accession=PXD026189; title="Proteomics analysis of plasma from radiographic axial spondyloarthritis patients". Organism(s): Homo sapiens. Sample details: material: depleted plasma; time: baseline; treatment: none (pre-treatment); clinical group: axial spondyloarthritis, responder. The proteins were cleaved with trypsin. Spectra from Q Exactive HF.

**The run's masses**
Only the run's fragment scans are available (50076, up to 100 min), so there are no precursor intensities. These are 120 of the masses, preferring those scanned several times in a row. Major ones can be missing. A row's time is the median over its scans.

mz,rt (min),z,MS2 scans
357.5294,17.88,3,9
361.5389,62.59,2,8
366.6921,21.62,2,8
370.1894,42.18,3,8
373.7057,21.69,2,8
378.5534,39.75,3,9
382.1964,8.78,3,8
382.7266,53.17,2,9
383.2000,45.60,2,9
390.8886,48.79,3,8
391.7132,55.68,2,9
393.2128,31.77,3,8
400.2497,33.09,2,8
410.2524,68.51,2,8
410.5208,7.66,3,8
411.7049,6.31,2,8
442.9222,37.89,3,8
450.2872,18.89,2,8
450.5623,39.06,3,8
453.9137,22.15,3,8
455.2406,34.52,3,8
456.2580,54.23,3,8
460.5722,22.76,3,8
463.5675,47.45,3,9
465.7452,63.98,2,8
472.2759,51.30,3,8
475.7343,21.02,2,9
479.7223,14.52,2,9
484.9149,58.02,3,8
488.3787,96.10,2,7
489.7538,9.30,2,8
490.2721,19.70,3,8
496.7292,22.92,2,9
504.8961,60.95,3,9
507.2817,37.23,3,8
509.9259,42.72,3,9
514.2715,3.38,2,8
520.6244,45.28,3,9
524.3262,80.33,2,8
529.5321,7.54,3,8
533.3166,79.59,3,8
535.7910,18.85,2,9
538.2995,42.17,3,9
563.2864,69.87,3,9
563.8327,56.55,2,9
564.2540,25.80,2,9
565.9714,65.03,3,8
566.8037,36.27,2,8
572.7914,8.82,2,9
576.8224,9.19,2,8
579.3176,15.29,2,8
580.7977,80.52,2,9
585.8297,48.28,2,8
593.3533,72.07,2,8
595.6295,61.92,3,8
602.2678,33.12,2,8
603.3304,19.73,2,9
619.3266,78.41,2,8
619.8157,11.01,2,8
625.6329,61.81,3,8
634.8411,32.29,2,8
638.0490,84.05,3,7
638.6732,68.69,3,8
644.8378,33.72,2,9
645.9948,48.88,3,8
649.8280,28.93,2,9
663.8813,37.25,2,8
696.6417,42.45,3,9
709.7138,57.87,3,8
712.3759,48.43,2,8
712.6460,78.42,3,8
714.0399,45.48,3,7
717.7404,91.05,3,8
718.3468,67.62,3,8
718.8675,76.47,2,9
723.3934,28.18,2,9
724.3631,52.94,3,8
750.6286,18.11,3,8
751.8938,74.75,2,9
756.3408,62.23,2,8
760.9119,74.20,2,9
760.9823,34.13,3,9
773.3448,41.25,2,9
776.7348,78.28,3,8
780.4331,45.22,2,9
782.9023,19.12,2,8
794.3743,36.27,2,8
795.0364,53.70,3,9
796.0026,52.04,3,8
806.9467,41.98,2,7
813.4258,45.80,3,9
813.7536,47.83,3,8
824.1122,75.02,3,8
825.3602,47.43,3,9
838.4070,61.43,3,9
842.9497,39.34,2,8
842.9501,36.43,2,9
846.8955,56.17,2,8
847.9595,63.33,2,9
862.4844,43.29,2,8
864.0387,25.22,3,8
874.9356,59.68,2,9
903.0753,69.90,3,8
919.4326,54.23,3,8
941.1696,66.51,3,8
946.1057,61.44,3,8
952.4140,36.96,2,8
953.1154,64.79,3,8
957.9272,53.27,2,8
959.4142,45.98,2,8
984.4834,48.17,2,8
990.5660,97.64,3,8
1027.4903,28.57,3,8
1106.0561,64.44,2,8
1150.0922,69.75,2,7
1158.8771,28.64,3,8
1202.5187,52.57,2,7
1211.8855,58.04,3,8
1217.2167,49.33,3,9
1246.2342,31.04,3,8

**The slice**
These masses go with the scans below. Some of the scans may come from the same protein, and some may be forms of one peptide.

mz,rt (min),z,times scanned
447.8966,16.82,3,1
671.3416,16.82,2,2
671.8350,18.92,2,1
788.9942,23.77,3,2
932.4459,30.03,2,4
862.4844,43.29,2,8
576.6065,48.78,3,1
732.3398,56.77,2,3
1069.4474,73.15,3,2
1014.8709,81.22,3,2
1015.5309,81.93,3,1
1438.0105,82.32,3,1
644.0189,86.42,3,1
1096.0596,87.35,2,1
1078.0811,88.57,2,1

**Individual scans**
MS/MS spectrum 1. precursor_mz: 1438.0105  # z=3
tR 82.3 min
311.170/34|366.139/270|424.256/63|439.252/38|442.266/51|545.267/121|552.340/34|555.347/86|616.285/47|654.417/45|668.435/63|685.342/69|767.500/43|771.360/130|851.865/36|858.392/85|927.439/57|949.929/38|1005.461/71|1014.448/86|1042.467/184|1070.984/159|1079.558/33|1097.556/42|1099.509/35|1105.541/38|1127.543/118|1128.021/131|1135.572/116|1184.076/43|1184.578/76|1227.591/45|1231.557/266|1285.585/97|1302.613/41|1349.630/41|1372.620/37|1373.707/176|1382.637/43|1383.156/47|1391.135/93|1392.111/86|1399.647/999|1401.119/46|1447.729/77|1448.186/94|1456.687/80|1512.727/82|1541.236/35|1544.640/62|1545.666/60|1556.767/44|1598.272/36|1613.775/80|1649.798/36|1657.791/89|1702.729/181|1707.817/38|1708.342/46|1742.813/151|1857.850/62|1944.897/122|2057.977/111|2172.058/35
Candidate peptides:
- YRLHDNQN(deam)GWSGDSAPVELILSDETLPAPEFSPEPESGR selected as M+1 [90%]
Protein: Alpha-1B-glycoprotein (A1BG, P04217)
Labelled peaks: internal-PVEL at 439.252 | y5 at 545.267 | internal-PVELI at 552.340 | y11++ at 616.285 | b5 at 685.342 | y7 at 771.360 | b15++ at 851.865 | y8 at 858.392 | b7 at 927.439 | b17++ at 949.929 | y9 at 1005.461 | b18++ at 1014.448 | b8 at 1042.467 | b19++ at 1070.984 | b9 at 1099.509 | b20++ at 1127.543 | b21++ at 1184.076 | b21++ isotope at 1184.578 | b22++ at 1227.591 | y11 at 1231.557 | b10 at 1285.585 | y12 at 1302.613 | b24++ at 1349.630 | b11 at 1372.620 | y13-NH3 at 1382.637 | b25-H2O++ at 1391.135 | y13 at 1399.647 | b26-NH3++ at 1448.186 | b26++ at 1456.687 | y14 at 1512.727 | b13 at 1544.640 | y30-NH3++ at 1598.272 | y15 at 1613.775 | b15 at 1702.729 | y16 at 1742.813 | y17 at 1857.850 | y18 at 1944.897 | y19 at 2057.977

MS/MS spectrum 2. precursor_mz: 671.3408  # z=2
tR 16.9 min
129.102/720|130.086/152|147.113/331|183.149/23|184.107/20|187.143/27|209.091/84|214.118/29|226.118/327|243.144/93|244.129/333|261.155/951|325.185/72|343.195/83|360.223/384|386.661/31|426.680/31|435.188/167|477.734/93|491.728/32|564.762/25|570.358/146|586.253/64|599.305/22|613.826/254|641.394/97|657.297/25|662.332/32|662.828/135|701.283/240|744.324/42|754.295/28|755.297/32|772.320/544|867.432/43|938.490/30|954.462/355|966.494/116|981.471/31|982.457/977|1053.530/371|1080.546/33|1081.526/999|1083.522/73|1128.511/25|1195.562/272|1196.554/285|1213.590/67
Candidate peptides:
- DGQERDAPIVNK [99%]
Protein: Fibronectin (FN1, P02751)
Labelled peaks: y1-H2O at 129.102 | y1-NH3 at 130.086 | y1 at 147.113 | internal-VN at 214.118 | y2-H2O at 243.144 | y2-NH3 at 244.129 | y2 at 261.155 | y3-NH3 at 343.195 | y3 at 360.223 | b7++ at 386.661 | b8-NH3++ at 426.680 | b8++ at 435.188 | b9++ at 491.728 | y5 at 570.358 | b5 at 586.253 | y11++ at 613.826 | y6 at 641.394 | parent-H2O++ at 662.332 | parent-NH3++ at 662.828 | b6 at 701.283 | a7 at 744.324 | b7-NH3 at 755.297 | b7 at 772.320 | a9 at 954.462 | b9 at 982.457 | a10 at 1053.530 | b10 at 1081.526 | b11 at 1195.562

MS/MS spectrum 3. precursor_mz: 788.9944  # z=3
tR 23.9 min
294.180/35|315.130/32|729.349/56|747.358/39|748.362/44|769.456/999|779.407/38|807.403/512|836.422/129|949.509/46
Candidate peptides:
- QGENGQM(ox)M(ox)SC(cam)TC(cam)LGNGKGEFK [90%]
Protein: Fibronectin (FN1, P02751)
Labelled peaks: y2 at 294.180 | b3 at 315.130 | y7 at 779.407 | y8 at 836.422 | y9 at 949.509

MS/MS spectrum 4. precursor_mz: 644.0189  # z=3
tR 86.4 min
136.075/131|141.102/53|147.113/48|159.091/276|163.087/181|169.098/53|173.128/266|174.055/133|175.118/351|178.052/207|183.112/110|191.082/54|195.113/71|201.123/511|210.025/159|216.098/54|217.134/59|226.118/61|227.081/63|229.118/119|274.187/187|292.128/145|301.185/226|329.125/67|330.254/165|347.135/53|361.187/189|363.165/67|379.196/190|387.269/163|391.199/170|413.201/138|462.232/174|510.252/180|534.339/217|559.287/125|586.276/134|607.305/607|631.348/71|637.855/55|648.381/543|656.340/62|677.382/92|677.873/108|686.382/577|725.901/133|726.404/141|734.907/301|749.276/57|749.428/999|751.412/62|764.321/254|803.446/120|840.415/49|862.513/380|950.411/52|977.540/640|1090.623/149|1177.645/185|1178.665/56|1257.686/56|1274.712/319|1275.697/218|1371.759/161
Candidate peptides:
- VTW(kyn)APPPSIDLTNFLVR [90%]
Protein: Fibronectin (FN1, P02751)
Labelled peaks: internal-AP-CO at 141.102 | Imm-W at 159.091 | internal-AP at 169.098 | a2 at 173.128 | y1 at 175.118 | b2-H2O at 183.112 | internal-PP at 195.113 | b2 at 201.123 | internal-TN at 216.098 | internal-ID at 229.118 | y2 at 274.187 | internal-TW(kyn) at 292.128 | internal-TW(kyn)A at 363.165 | internal-PPPS at 379.196 | y3 at 387.269 | b3 at 391.199 | internal-PSID at 413.201 | b4 at 462.232 | internal-PPSID at 510.252 | y4 at 534.339 | b5 at 559.287 | internal-PPPSID at 607.305 | y11++ at 637.855 | y5 at 648.381 | b6 at 656.340 | y12-H2O++ at 677.382 | y12-NH3++ at 677.873 | y12++ at 686.382 | y13-H2O++ at 725.901 | y13-H2O++ isotope at 726.404 | y13++ at 734.907 | y6 at 749.428 | b8 at 840.415 | y7 at 862.513 | y8 at 977.540 | y9 at 1090.623 | y10 at 1177.645 | y11-NH3 at 1257.686 | y11 at 1274.712 | y12 at 1371.759

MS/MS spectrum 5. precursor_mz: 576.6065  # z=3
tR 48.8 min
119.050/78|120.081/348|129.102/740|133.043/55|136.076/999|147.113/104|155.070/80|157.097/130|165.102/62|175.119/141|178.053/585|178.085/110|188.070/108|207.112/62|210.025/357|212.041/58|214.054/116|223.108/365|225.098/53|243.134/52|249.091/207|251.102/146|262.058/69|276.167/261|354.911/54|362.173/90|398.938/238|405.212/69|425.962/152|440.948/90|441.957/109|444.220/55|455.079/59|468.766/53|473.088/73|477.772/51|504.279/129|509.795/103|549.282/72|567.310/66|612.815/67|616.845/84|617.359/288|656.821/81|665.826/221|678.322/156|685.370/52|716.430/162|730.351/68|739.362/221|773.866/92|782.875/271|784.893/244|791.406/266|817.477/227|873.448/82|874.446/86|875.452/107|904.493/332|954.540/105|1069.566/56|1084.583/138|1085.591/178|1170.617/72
Candidate peptides:
- YSFC(cam)TDHTVLVQ(deam)TR [99%]
Protein: Fibronectin (FN1, P02751)
Labelled peaks: Imm-F at 120.081 | Imm-C(cam) at 133.043 | Imm-Y at 136.076 | y1 at 175.119 | a2 at 223.108 | b2 at 251.102 | y2 at 276.167 | y3 at 405.212 | y11+++ at 444.220 | y8-H2O++ at 468.766 | y8++ at 477.772 | y4 at 504.279 | y5 at 617.359 | y11-H2O++ at 656.821 | y11++ at 665.826 | y6 at 716.430 | y12-H2O++ at 730.351 | y12++ at 739.362 | y13-H2O++ at 773.866 | y13++ at 782.875 | y7 at 817.477 | y8 at 954.540 | y9 at 1069.566 | y10 at 1170.617

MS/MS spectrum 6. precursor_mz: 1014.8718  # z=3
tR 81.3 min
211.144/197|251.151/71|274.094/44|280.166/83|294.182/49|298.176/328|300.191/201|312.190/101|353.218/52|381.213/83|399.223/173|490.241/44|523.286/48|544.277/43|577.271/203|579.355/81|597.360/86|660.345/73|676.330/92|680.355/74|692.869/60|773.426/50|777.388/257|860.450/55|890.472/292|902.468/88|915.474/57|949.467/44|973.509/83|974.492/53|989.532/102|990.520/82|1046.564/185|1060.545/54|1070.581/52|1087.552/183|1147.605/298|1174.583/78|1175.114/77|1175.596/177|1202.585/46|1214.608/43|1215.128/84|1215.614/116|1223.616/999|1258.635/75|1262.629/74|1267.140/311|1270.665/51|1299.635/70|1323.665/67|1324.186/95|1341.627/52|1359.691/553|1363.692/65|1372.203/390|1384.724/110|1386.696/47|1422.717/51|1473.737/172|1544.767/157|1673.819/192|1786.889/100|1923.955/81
Candidate peptides:
- VVTPLSPPTNLHLEANPDTGVLTVSWER [99%]
Protein: Fibronectin (FN1, P02751)
Labelled peaks: internal-PL at 211.144 | internal-LH at 251.151 | internal-VTP-H2O at 280.166 | internal-TPL-H2O at 294.182 | internal-VTP at 298.176 | b3 at 300.191 | internal-TPL at 312.190 | internal-TPLS at 399.223 | y3 at 490.241 | internal-PPTNL at 523.286 | y4 at 577.271 | b6-H2O at 579.355 | b6 at 597.360 | internal-PPTNLH at 660.345 | y5 at 676.330 | y12++ at 680.355 | y6 at 777.388 | y7 at 890.472 | y8 at 989.532 | b19-NH3++ at 990.520 | y9 at 1046.564 | y10 at 1147.605 | y22-H2O++ at 1214.608 | y22++ at 1223.616 | y23-NH3++ at 1258.635 | y11 at 1262.629 | y23++ at 1267.140 | y24++ at 1323.665 | y12 at 1359.691 | y25-NH3++ at 1363.692 | y25++ at 1372.203 | y26++ at 1422.717 | y13 at 1473.737 | y14 at 1544.767 | y15 at 1673.819 | y16 at 1786.889 | y17 at 1923.955

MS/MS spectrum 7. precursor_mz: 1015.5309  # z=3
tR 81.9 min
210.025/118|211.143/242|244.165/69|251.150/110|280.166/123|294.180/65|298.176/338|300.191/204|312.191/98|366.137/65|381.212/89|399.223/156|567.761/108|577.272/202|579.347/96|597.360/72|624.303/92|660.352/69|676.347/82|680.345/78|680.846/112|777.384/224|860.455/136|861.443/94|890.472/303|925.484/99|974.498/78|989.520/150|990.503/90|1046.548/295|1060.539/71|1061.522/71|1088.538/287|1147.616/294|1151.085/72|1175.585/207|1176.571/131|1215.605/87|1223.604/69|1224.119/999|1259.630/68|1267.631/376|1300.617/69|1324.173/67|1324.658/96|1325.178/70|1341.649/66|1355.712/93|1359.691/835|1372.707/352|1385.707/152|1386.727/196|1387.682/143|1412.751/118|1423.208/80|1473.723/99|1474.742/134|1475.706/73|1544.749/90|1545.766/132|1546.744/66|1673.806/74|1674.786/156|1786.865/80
Candidate peptides:
- VVTPLSPPTN(deam)LHLEANPDTGVLTVSWER selected as M+1 [75%]
- VVTPLSPPTNLHLEAN(deam)PDTGVLTVSWER selected as M+1 [15%]
Protein: Fibronectin (FN1, P02751)
Labelled peaks for the first candidate: internal-PL at 211.143 | internal-LH at 251.150 | internal-VTP-H2O at 280.166 | internal-TPL-H2O at 294.180 | internal-VTP at 298.176 | b3 at 300.191 | internal-TPL at 312.191 | internal-TPLS at 399.223 | y4 at 577.272 | b6-H2O at 579.347 | b6 at 597.360 | y5 at 676.347 | y12++ at 680.345 | y12++ isotope at 680.846 | y6 at 777.384 | y7 at 890.472 | b10-H2O at 989.520 | b10-NH3 at 990.503 | y9 at 1046.548 | y10 at 1147.616 | y21++ at 1175.585 | y22-NH3++ at 1215.605 | y22++ at 1224.119 | y23++ at 1267.631 | y24++ at 1324.173 | y12 at 1359.691 | y25++ at 1372.707 | y26++ at 1423.208 | y13 at 1473.723 | y14 at 1544.749 | y15 at 1673.806 | y16 at 1786.865

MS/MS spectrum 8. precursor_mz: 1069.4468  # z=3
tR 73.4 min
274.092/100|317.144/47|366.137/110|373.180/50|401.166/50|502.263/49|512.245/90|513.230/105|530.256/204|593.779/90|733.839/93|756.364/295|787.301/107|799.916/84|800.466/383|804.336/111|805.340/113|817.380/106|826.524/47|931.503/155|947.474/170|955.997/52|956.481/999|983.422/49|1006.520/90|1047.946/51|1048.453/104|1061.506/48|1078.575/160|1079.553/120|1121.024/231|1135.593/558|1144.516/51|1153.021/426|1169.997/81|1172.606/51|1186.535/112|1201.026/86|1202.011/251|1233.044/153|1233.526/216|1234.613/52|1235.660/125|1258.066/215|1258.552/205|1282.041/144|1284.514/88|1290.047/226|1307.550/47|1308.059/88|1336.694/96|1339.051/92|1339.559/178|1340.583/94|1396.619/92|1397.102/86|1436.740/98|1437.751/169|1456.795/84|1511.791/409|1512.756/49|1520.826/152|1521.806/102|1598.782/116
Candidate peptides:
- TNTNVNC(cam)PIEC(cam)FM(ox)PLDVQADREDS(ph)RE [85%]
Protein: Fibronectin (FN1, P02751)
Labelled peaks: b3 at 317.144 | y3-H3PO4 at 373.180 | a5 at 502.263 | b5-H2O at 512.245 | b5-NH3 at 513.230 | b5 at 530.256 | y10-H3PO4++ at 593.779 | y13-H3PO4++ at 756.364 | b7-NH3 at 787.301 | b7 at 804.336 | y13++ at 805.340 | y16-H3PO4++ at 983.422 | y17-H3PO4++ at 1047.946 | y17-H3PO4++ isotope at 1048.453 | y19-H3PO4++ at 1153.021 | y10-H3PO4 at 1186.535 | y19++ at 1202.011 | y20-H3PO4++ at 1233.044 | y20++ at 1282.041 | y10 at 1284.514 | y21-H3PO4++ at 1290.047 | y21++ at 1339.051 | y21++ isotope at 1339.559 | y23-H3PO4++ at 1396.619

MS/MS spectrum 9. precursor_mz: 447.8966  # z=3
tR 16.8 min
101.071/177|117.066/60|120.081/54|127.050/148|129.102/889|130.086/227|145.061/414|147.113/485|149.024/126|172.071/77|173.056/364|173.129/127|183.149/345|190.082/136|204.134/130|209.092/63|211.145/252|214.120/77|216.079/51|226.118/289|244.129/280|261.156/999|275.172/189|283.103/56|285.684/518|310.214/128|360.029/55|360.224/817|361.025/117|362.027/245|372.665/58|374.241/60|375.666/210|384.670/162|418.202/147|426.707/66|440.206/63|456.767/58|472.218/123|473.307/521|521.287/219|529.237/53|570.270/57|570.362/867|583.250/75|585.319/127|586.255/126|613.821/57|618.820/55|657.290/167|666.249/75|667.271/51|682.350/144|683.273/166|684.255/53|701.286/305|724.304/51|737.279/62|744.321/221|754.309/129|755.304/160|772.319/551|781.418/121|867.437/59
The same neutral mass as scan 2, in a different charge state and at about the same time. Recurring here: scan 2's b5, b6, b7, y1, y2, y3, y5 and y11++.
Candidate peptides:
- DGQERDAPIVNK [99%]
Protein: Fibronectin (FN1, P02751)
Labelled peaks: Imm-Q at 101.071 | y1-H2O at 129.102 | y1-NH3 at 130.086 | a2 at 145.061 | y1 at 147.113 | b2 at 173.056 | internal-PI-CO at 183.149 | internal-PI at 211.145 | internal-VN at 214.120 | y2-NH3 at 244.129 | y2 at 261.156 | b3-H2O at 283.103 | y5++ at 285.684 | internal-PIV at 310.214 | y3 at 360.224 | y8++ at 456.767 | internal-ERDA at 472.218 | y4 at 473.307 | y9++ at 521.287 | internal-QERD at 529.237 | y5 at 570.362 | y10++ at 585.319 | b5 at 586.255 | y11++ at 613.821 | b6-H2O at 683.273 | b6-NH3 at 684.255 | b6 at 701.286 | b7-H2O at 754.309 | b7 at 772.319

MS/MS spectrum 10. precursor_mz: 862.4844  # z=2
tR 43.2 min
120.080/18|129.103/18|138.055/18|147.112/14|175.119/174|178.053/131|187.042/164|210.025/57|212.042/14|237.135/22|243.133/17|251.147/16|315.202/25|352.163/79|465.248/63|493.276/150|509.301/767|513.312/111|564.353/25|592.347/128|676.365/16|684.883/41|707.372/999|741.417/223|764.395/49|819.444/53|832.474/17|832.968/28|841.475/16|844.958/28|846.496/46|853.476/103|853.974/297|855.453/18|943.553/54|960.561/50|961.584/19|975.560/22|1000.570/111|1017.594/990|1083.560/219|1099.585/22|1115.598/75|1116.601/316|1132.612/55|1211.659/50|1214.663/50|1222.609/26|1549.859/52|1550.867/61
Candidate peptides:
- LELHVDGPPPRPQLR [99%]
Protein: Alpha-1B-glycoprotein (A1BG, P04217)
Labelled peaks: y1 at 175.119 | internal-HV at 237.135 | b2 at 243.133 | internal-HVD at 352.163 | internal-LHVD at 465.248 | b4 at 493.276 | y9++ at 509.301 | y4 at 513.312 | a5 at 564.353 | b5 at 592.347 | y12-NH3++ at 676.365 | y12++ at 684.883 | b6 at 707.372 | y13++ at 741.417 | b7 at 764.395 | y7-NH3 at 846.496 | parent-H2O++ at 853.476 | parent-NH3++ at 853.974 | y8-NH3 at 943.553 | y8 at 960.561 | y9-NH3 at 1000.570 | y9 at 1017.594 | y10-NH3 at 1115.598 | y10 at 1132.612 | b11 at 1211.659 | y11-NH3 at 1214.663 | b14 at 1549.859 | b14 isotope at 1550.867

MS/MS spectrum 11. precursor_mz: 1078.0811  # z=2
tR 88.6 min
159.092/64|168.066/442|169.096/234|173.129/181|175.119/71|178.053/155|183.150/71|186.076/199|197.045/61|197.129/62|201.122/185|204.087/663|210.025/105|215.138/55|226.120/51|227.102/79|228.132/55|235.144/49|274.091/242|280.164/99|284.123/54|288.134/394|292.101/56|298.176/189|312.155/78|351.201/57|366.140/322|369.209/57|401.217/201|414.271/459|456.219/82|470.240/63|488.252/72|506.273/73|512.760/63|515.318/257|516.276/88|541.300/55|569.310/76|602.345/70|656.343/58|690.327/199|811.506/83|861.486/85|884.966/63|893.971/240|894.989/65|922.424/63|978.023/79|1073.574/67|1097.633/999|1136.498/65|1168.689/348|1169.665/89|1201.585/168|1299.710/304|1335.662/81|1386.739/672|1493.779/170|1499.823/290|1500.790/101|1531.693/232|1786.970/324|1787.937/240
Candidate peptides:
- SLPAPW(kyn)LSMAPVSWITPGLK [90%]
Protein: Alpha-1B-glycoprotein (A1BG, P04217)
Labelled peaks: Imm-W at 159.092 | internal-PA at 169.096 | a2 at 173.129 | internal-PV at 197.129 | b2 at 201.122 | internal-IT at 215.138 | b3-H2O at 280.164 | internal-PW(kyn) at 288.134 | b3 at 298.176 | b4-H2O at 351.201 | b4 at 369.209 | internal-PW(kyn)L at 401.217 | y4 at 414.271 | internal-PVSW at 470.240 | internal-PW(kyn)LS at 488.252 | y5 at 515.318 | internal-PAPW(kyn)L at 569.310 | b6 at 656.343 | internal-PW(kyn)LSMA at 690.327 | y16-H2O++ at 884.966 | y16++ at 893.971 | y18++ at 978.023 | y10 at 1097.633 | y12 at 1299.710 | y13 at 1386.739 | y14 at 1499.823 | y16 at 1786.970

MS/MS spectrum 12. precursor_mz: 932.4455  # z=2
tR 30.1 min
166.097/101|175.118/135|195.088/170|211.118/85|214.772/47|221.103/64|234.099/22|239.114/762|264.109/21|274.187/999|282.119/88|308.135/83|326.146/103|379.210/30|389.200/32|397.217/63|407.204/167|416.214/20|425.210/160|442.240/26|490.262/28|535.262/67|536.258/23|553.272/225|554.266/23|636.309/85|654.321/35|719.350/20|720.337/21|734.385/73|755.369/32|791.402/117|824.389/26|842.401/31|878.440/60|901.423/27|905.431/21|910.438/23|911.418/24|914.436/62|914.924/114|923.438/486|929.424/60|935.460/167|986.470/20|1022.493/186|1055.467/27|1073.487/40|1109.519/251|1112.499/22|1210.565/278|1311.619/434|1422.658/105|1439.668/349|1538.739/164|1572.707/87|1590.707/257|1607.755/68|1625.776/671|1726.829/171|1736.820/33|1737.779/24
Candidate peptides:
- HTSVQTTSSGSGPFTDVR [99%]
Protein: Fibronectin (FN1, P02751)
Labelled peaks: y1 at 175.118 | a2 at 211.118 | b2-H2O at 221.103 | b2 at 239.114 | y2 at 274.187 | b3-H2O at 308.135 | b3 at 326.146 | a4 at 397.217 | b4-H2O at 407.204 | internal-TSVQ at 416.214 | b4 at 425.210 | y4 at 490.262 | b5-H2O at 535.262 | b5 at 553.272 | b6-H2O at 636.309 | b6 at 654.321 | y14++ at 720.337 | y6 at 734.385 | b7 at 755.369 | y7 at 791.402 | b8-H2O at 824.389 | b8 at 842.401 | y8 at 878.440 | b9-H2O at 911.418 | parent-H2O++ at 923.438 | b9 at 929.424 | y9 at 935.460 | b10 at 986.470 | y10 at 1022.493 | b11-H2O at 1055.467 | b11 at 1073.487 | y11 at 1109.519 | b12-H2O at 1112.499 | y12 at 1210.565 | y13 at 1311.619 | y14-NH3 at 1422.658 | y14 at 1439.668 | y15 at 1538.739 | b16-H2O at 1572.707 | b16 at 1590.707 | y16-H2O at 1607.755 | y16 at 1625.776 | y17 at 1726.829

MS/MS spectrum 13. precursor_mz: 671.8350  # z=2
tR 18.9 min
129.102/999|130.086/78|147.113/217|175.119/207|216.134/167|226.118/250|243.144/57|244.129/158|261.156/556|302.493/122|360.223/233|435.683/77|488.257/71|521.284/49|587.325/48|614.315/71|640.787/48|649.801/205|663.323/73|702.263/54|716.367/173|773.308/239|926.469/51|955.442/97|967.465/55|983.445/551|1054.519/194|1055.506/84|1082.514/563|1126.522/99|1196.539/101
Relative to scan 9, this peptide measures about 0.99 Da heavier. Recurring here: that scan's y1, y2, y3 and y9++. Moved by the same mass, divided by the ion's charge: that scan's b6 to 702.263, b7 to 773.308, y11++ to 614.315.
Candidate peptides:
- DGQ(deam)ERDAPIVNK [95%]
Protein: Fibronectin (FN1, P02751)
Labelled peaks: y1-H2O at 129.102 | y1-NH3 at 130.086 | y1 at 147.113 | y2-H2O at 243.144 | y2-NH3 at 244.129 | y2 at 261.156 | y3 at 360.223 | b8++ at 435.683 | y9++ at 521.284 | y11++ at 614.315 | parent-NH3++ at 663.323 | b6 at 702.263 | b7 at 773.308 | a9 at 955.442 | b9 at 983.445 | a10 at 1054.519 | b10 at 1082.514 | b11 at 1196.539

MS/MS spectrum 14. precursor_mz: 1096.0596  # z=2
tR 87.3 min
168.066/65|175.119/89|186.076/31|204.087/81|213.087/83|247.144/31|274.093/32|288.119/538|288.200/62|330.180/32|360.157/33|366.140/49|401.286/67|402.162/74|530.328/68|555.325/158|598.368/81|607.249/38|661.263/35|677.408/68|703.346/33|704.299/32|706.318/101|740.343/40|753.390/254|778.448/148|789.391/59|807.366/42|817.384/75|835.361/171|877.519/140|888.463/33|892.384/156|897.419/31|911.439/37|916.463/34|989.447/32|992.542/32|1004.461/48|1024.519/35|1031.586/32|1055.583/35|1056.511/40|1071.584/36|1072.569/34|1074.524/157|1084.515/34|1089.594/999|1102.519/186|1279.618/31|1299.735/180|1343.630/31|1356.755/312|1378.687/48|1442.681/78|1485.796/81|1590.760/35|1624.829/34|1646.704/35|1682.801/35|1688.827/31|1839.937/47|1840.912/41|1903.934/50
Candidate peptides:
- DAVLRC(triox)EGPIPDVTFELLR [90%]
Protein: Alpha-1B-glycoprotein (A1BG, P04217)
Labelled peaks: y1 at 175.119 | internal-PD at 213.087 | y2 at 288.200 | y3 at 401.286 | y4 at 530.328 | b5 at 555.325 | y5 at 677.408 | b6 at 706.318 | y6 at 778.448 | a7 at 807.366 | b7 at 835.361 | y7 at 877.519 | b8 at 892.384 | b9 at 989.447 | y8 at 992.542 | y9-H2O at 1071.584 | y9-NH3 at 1072.569 | a10 at 1074.524 | b10-H2O at 1084.515 | y9 at 1089.594 | b10 at 1102.519 | y11 at 1299.735 | y12 at 1356.755 | y13 at 1485.796 | b17 at 1903.934

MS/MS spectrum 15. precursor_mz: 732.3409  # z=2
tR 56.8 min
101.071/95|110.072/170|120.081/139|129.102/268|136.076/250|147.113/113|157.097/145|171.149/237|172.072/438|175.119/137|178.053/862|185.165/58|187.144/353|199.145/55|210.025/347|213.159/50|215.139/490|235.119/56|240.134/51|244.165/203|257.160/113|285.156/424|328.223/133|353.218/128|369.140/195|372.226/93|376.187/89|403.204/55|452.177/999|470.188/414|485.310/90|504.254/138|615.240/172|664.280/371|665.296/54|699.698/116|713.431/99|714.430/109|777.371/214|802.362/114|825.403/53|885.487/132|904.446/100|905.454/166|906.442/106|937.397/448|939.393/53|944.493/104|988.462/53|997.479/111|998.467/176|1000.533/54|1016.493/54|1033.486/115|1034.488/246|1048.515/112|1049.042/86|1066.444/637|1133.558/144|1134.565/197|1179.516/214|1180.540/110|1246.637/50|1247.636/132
Candidate peptides:
- GNLLQ(deam)C(cam)IC(cam)TGNGR [99%]
Protein: Fibronectin (FN1, P02751)
Labelled peaks: b2 at 172.072 | y1 at 175.119 | a3 at 257.160 | b3 at 285.156 | y4 at 403.204 | y5 at 504.254 | y6 at 664.280 | y7 at 777.371 | y8 at 937.397 | y9 at 1066.444 | y10 at 1179.516

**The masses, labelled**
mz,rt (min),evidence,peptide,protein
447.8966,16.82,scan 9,DGQERDAPIVNK,FN1
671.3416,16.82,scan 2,DGQERDAPIVNK,FN1
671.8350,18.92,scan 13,DGQ(deam)ERDAPIVNK,FN1
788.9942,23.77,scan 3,QGENGQM(ox)M(ox)SC(cam)TC(cam)LGNGKGEFK,FN1
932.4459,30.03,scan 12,HTSVQTTSSGSGPFTDVR,FN1
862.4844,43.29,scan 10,LELHVDGPPPRPQLR,A1BG
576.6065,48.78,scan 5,YSFC(cam)TDHTVLVQ(deam)TR,FN1
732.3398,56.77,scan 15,GNLLQ(deam)C(cam)IC(cam)TGNGR,FN1
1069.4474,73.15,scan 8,TNTNVNC(cam)PIEC(cam)FM(ox)PLDVQADREDS(ph)RE,FN1
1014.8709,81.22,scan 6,VVTPLSPPTNLHLEANPDTGVLTVSWER,FN1
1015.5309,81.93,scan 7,VVTPLSPPTN(deam)LHLEANPDTGVLTVSWER selected as M+1 (uncertain),FN1
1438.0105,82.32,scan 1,YRLHDNQN(deam)GWSGDSAPVELILSDETLPAPEFSPEPESGR selected as M+1,A1BG
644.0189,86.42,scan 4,VTW(kyn)APPPSIDLTNFLVR,FN1
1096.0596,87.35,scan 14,DAVLRC(triox)EGPIPDVTFELLR,A1BG
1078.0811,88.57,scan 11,SLPAPW(kyn)LSMAPVSWITPGLK,A1BG

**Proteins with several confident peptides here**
- Scans 1, 10, 11 and 14: 4 peptides of Alpha-1B-glycoprotein (A1BG, P04217). These scans cover residues 115-134, 281-319, 392-406 and 418-436 of its 495 residues.
- Scans 2, 3, 4, 5, 6, 7, 8, 9, 12, 13 and 15: 8 peptides of Fibronectin (FN1, P02751). These scans cover residues 253-265, 273-290, 398-411, 1158-1197, 1376-1392, 2358-2378 and 2452-2477 of its 2477 residues.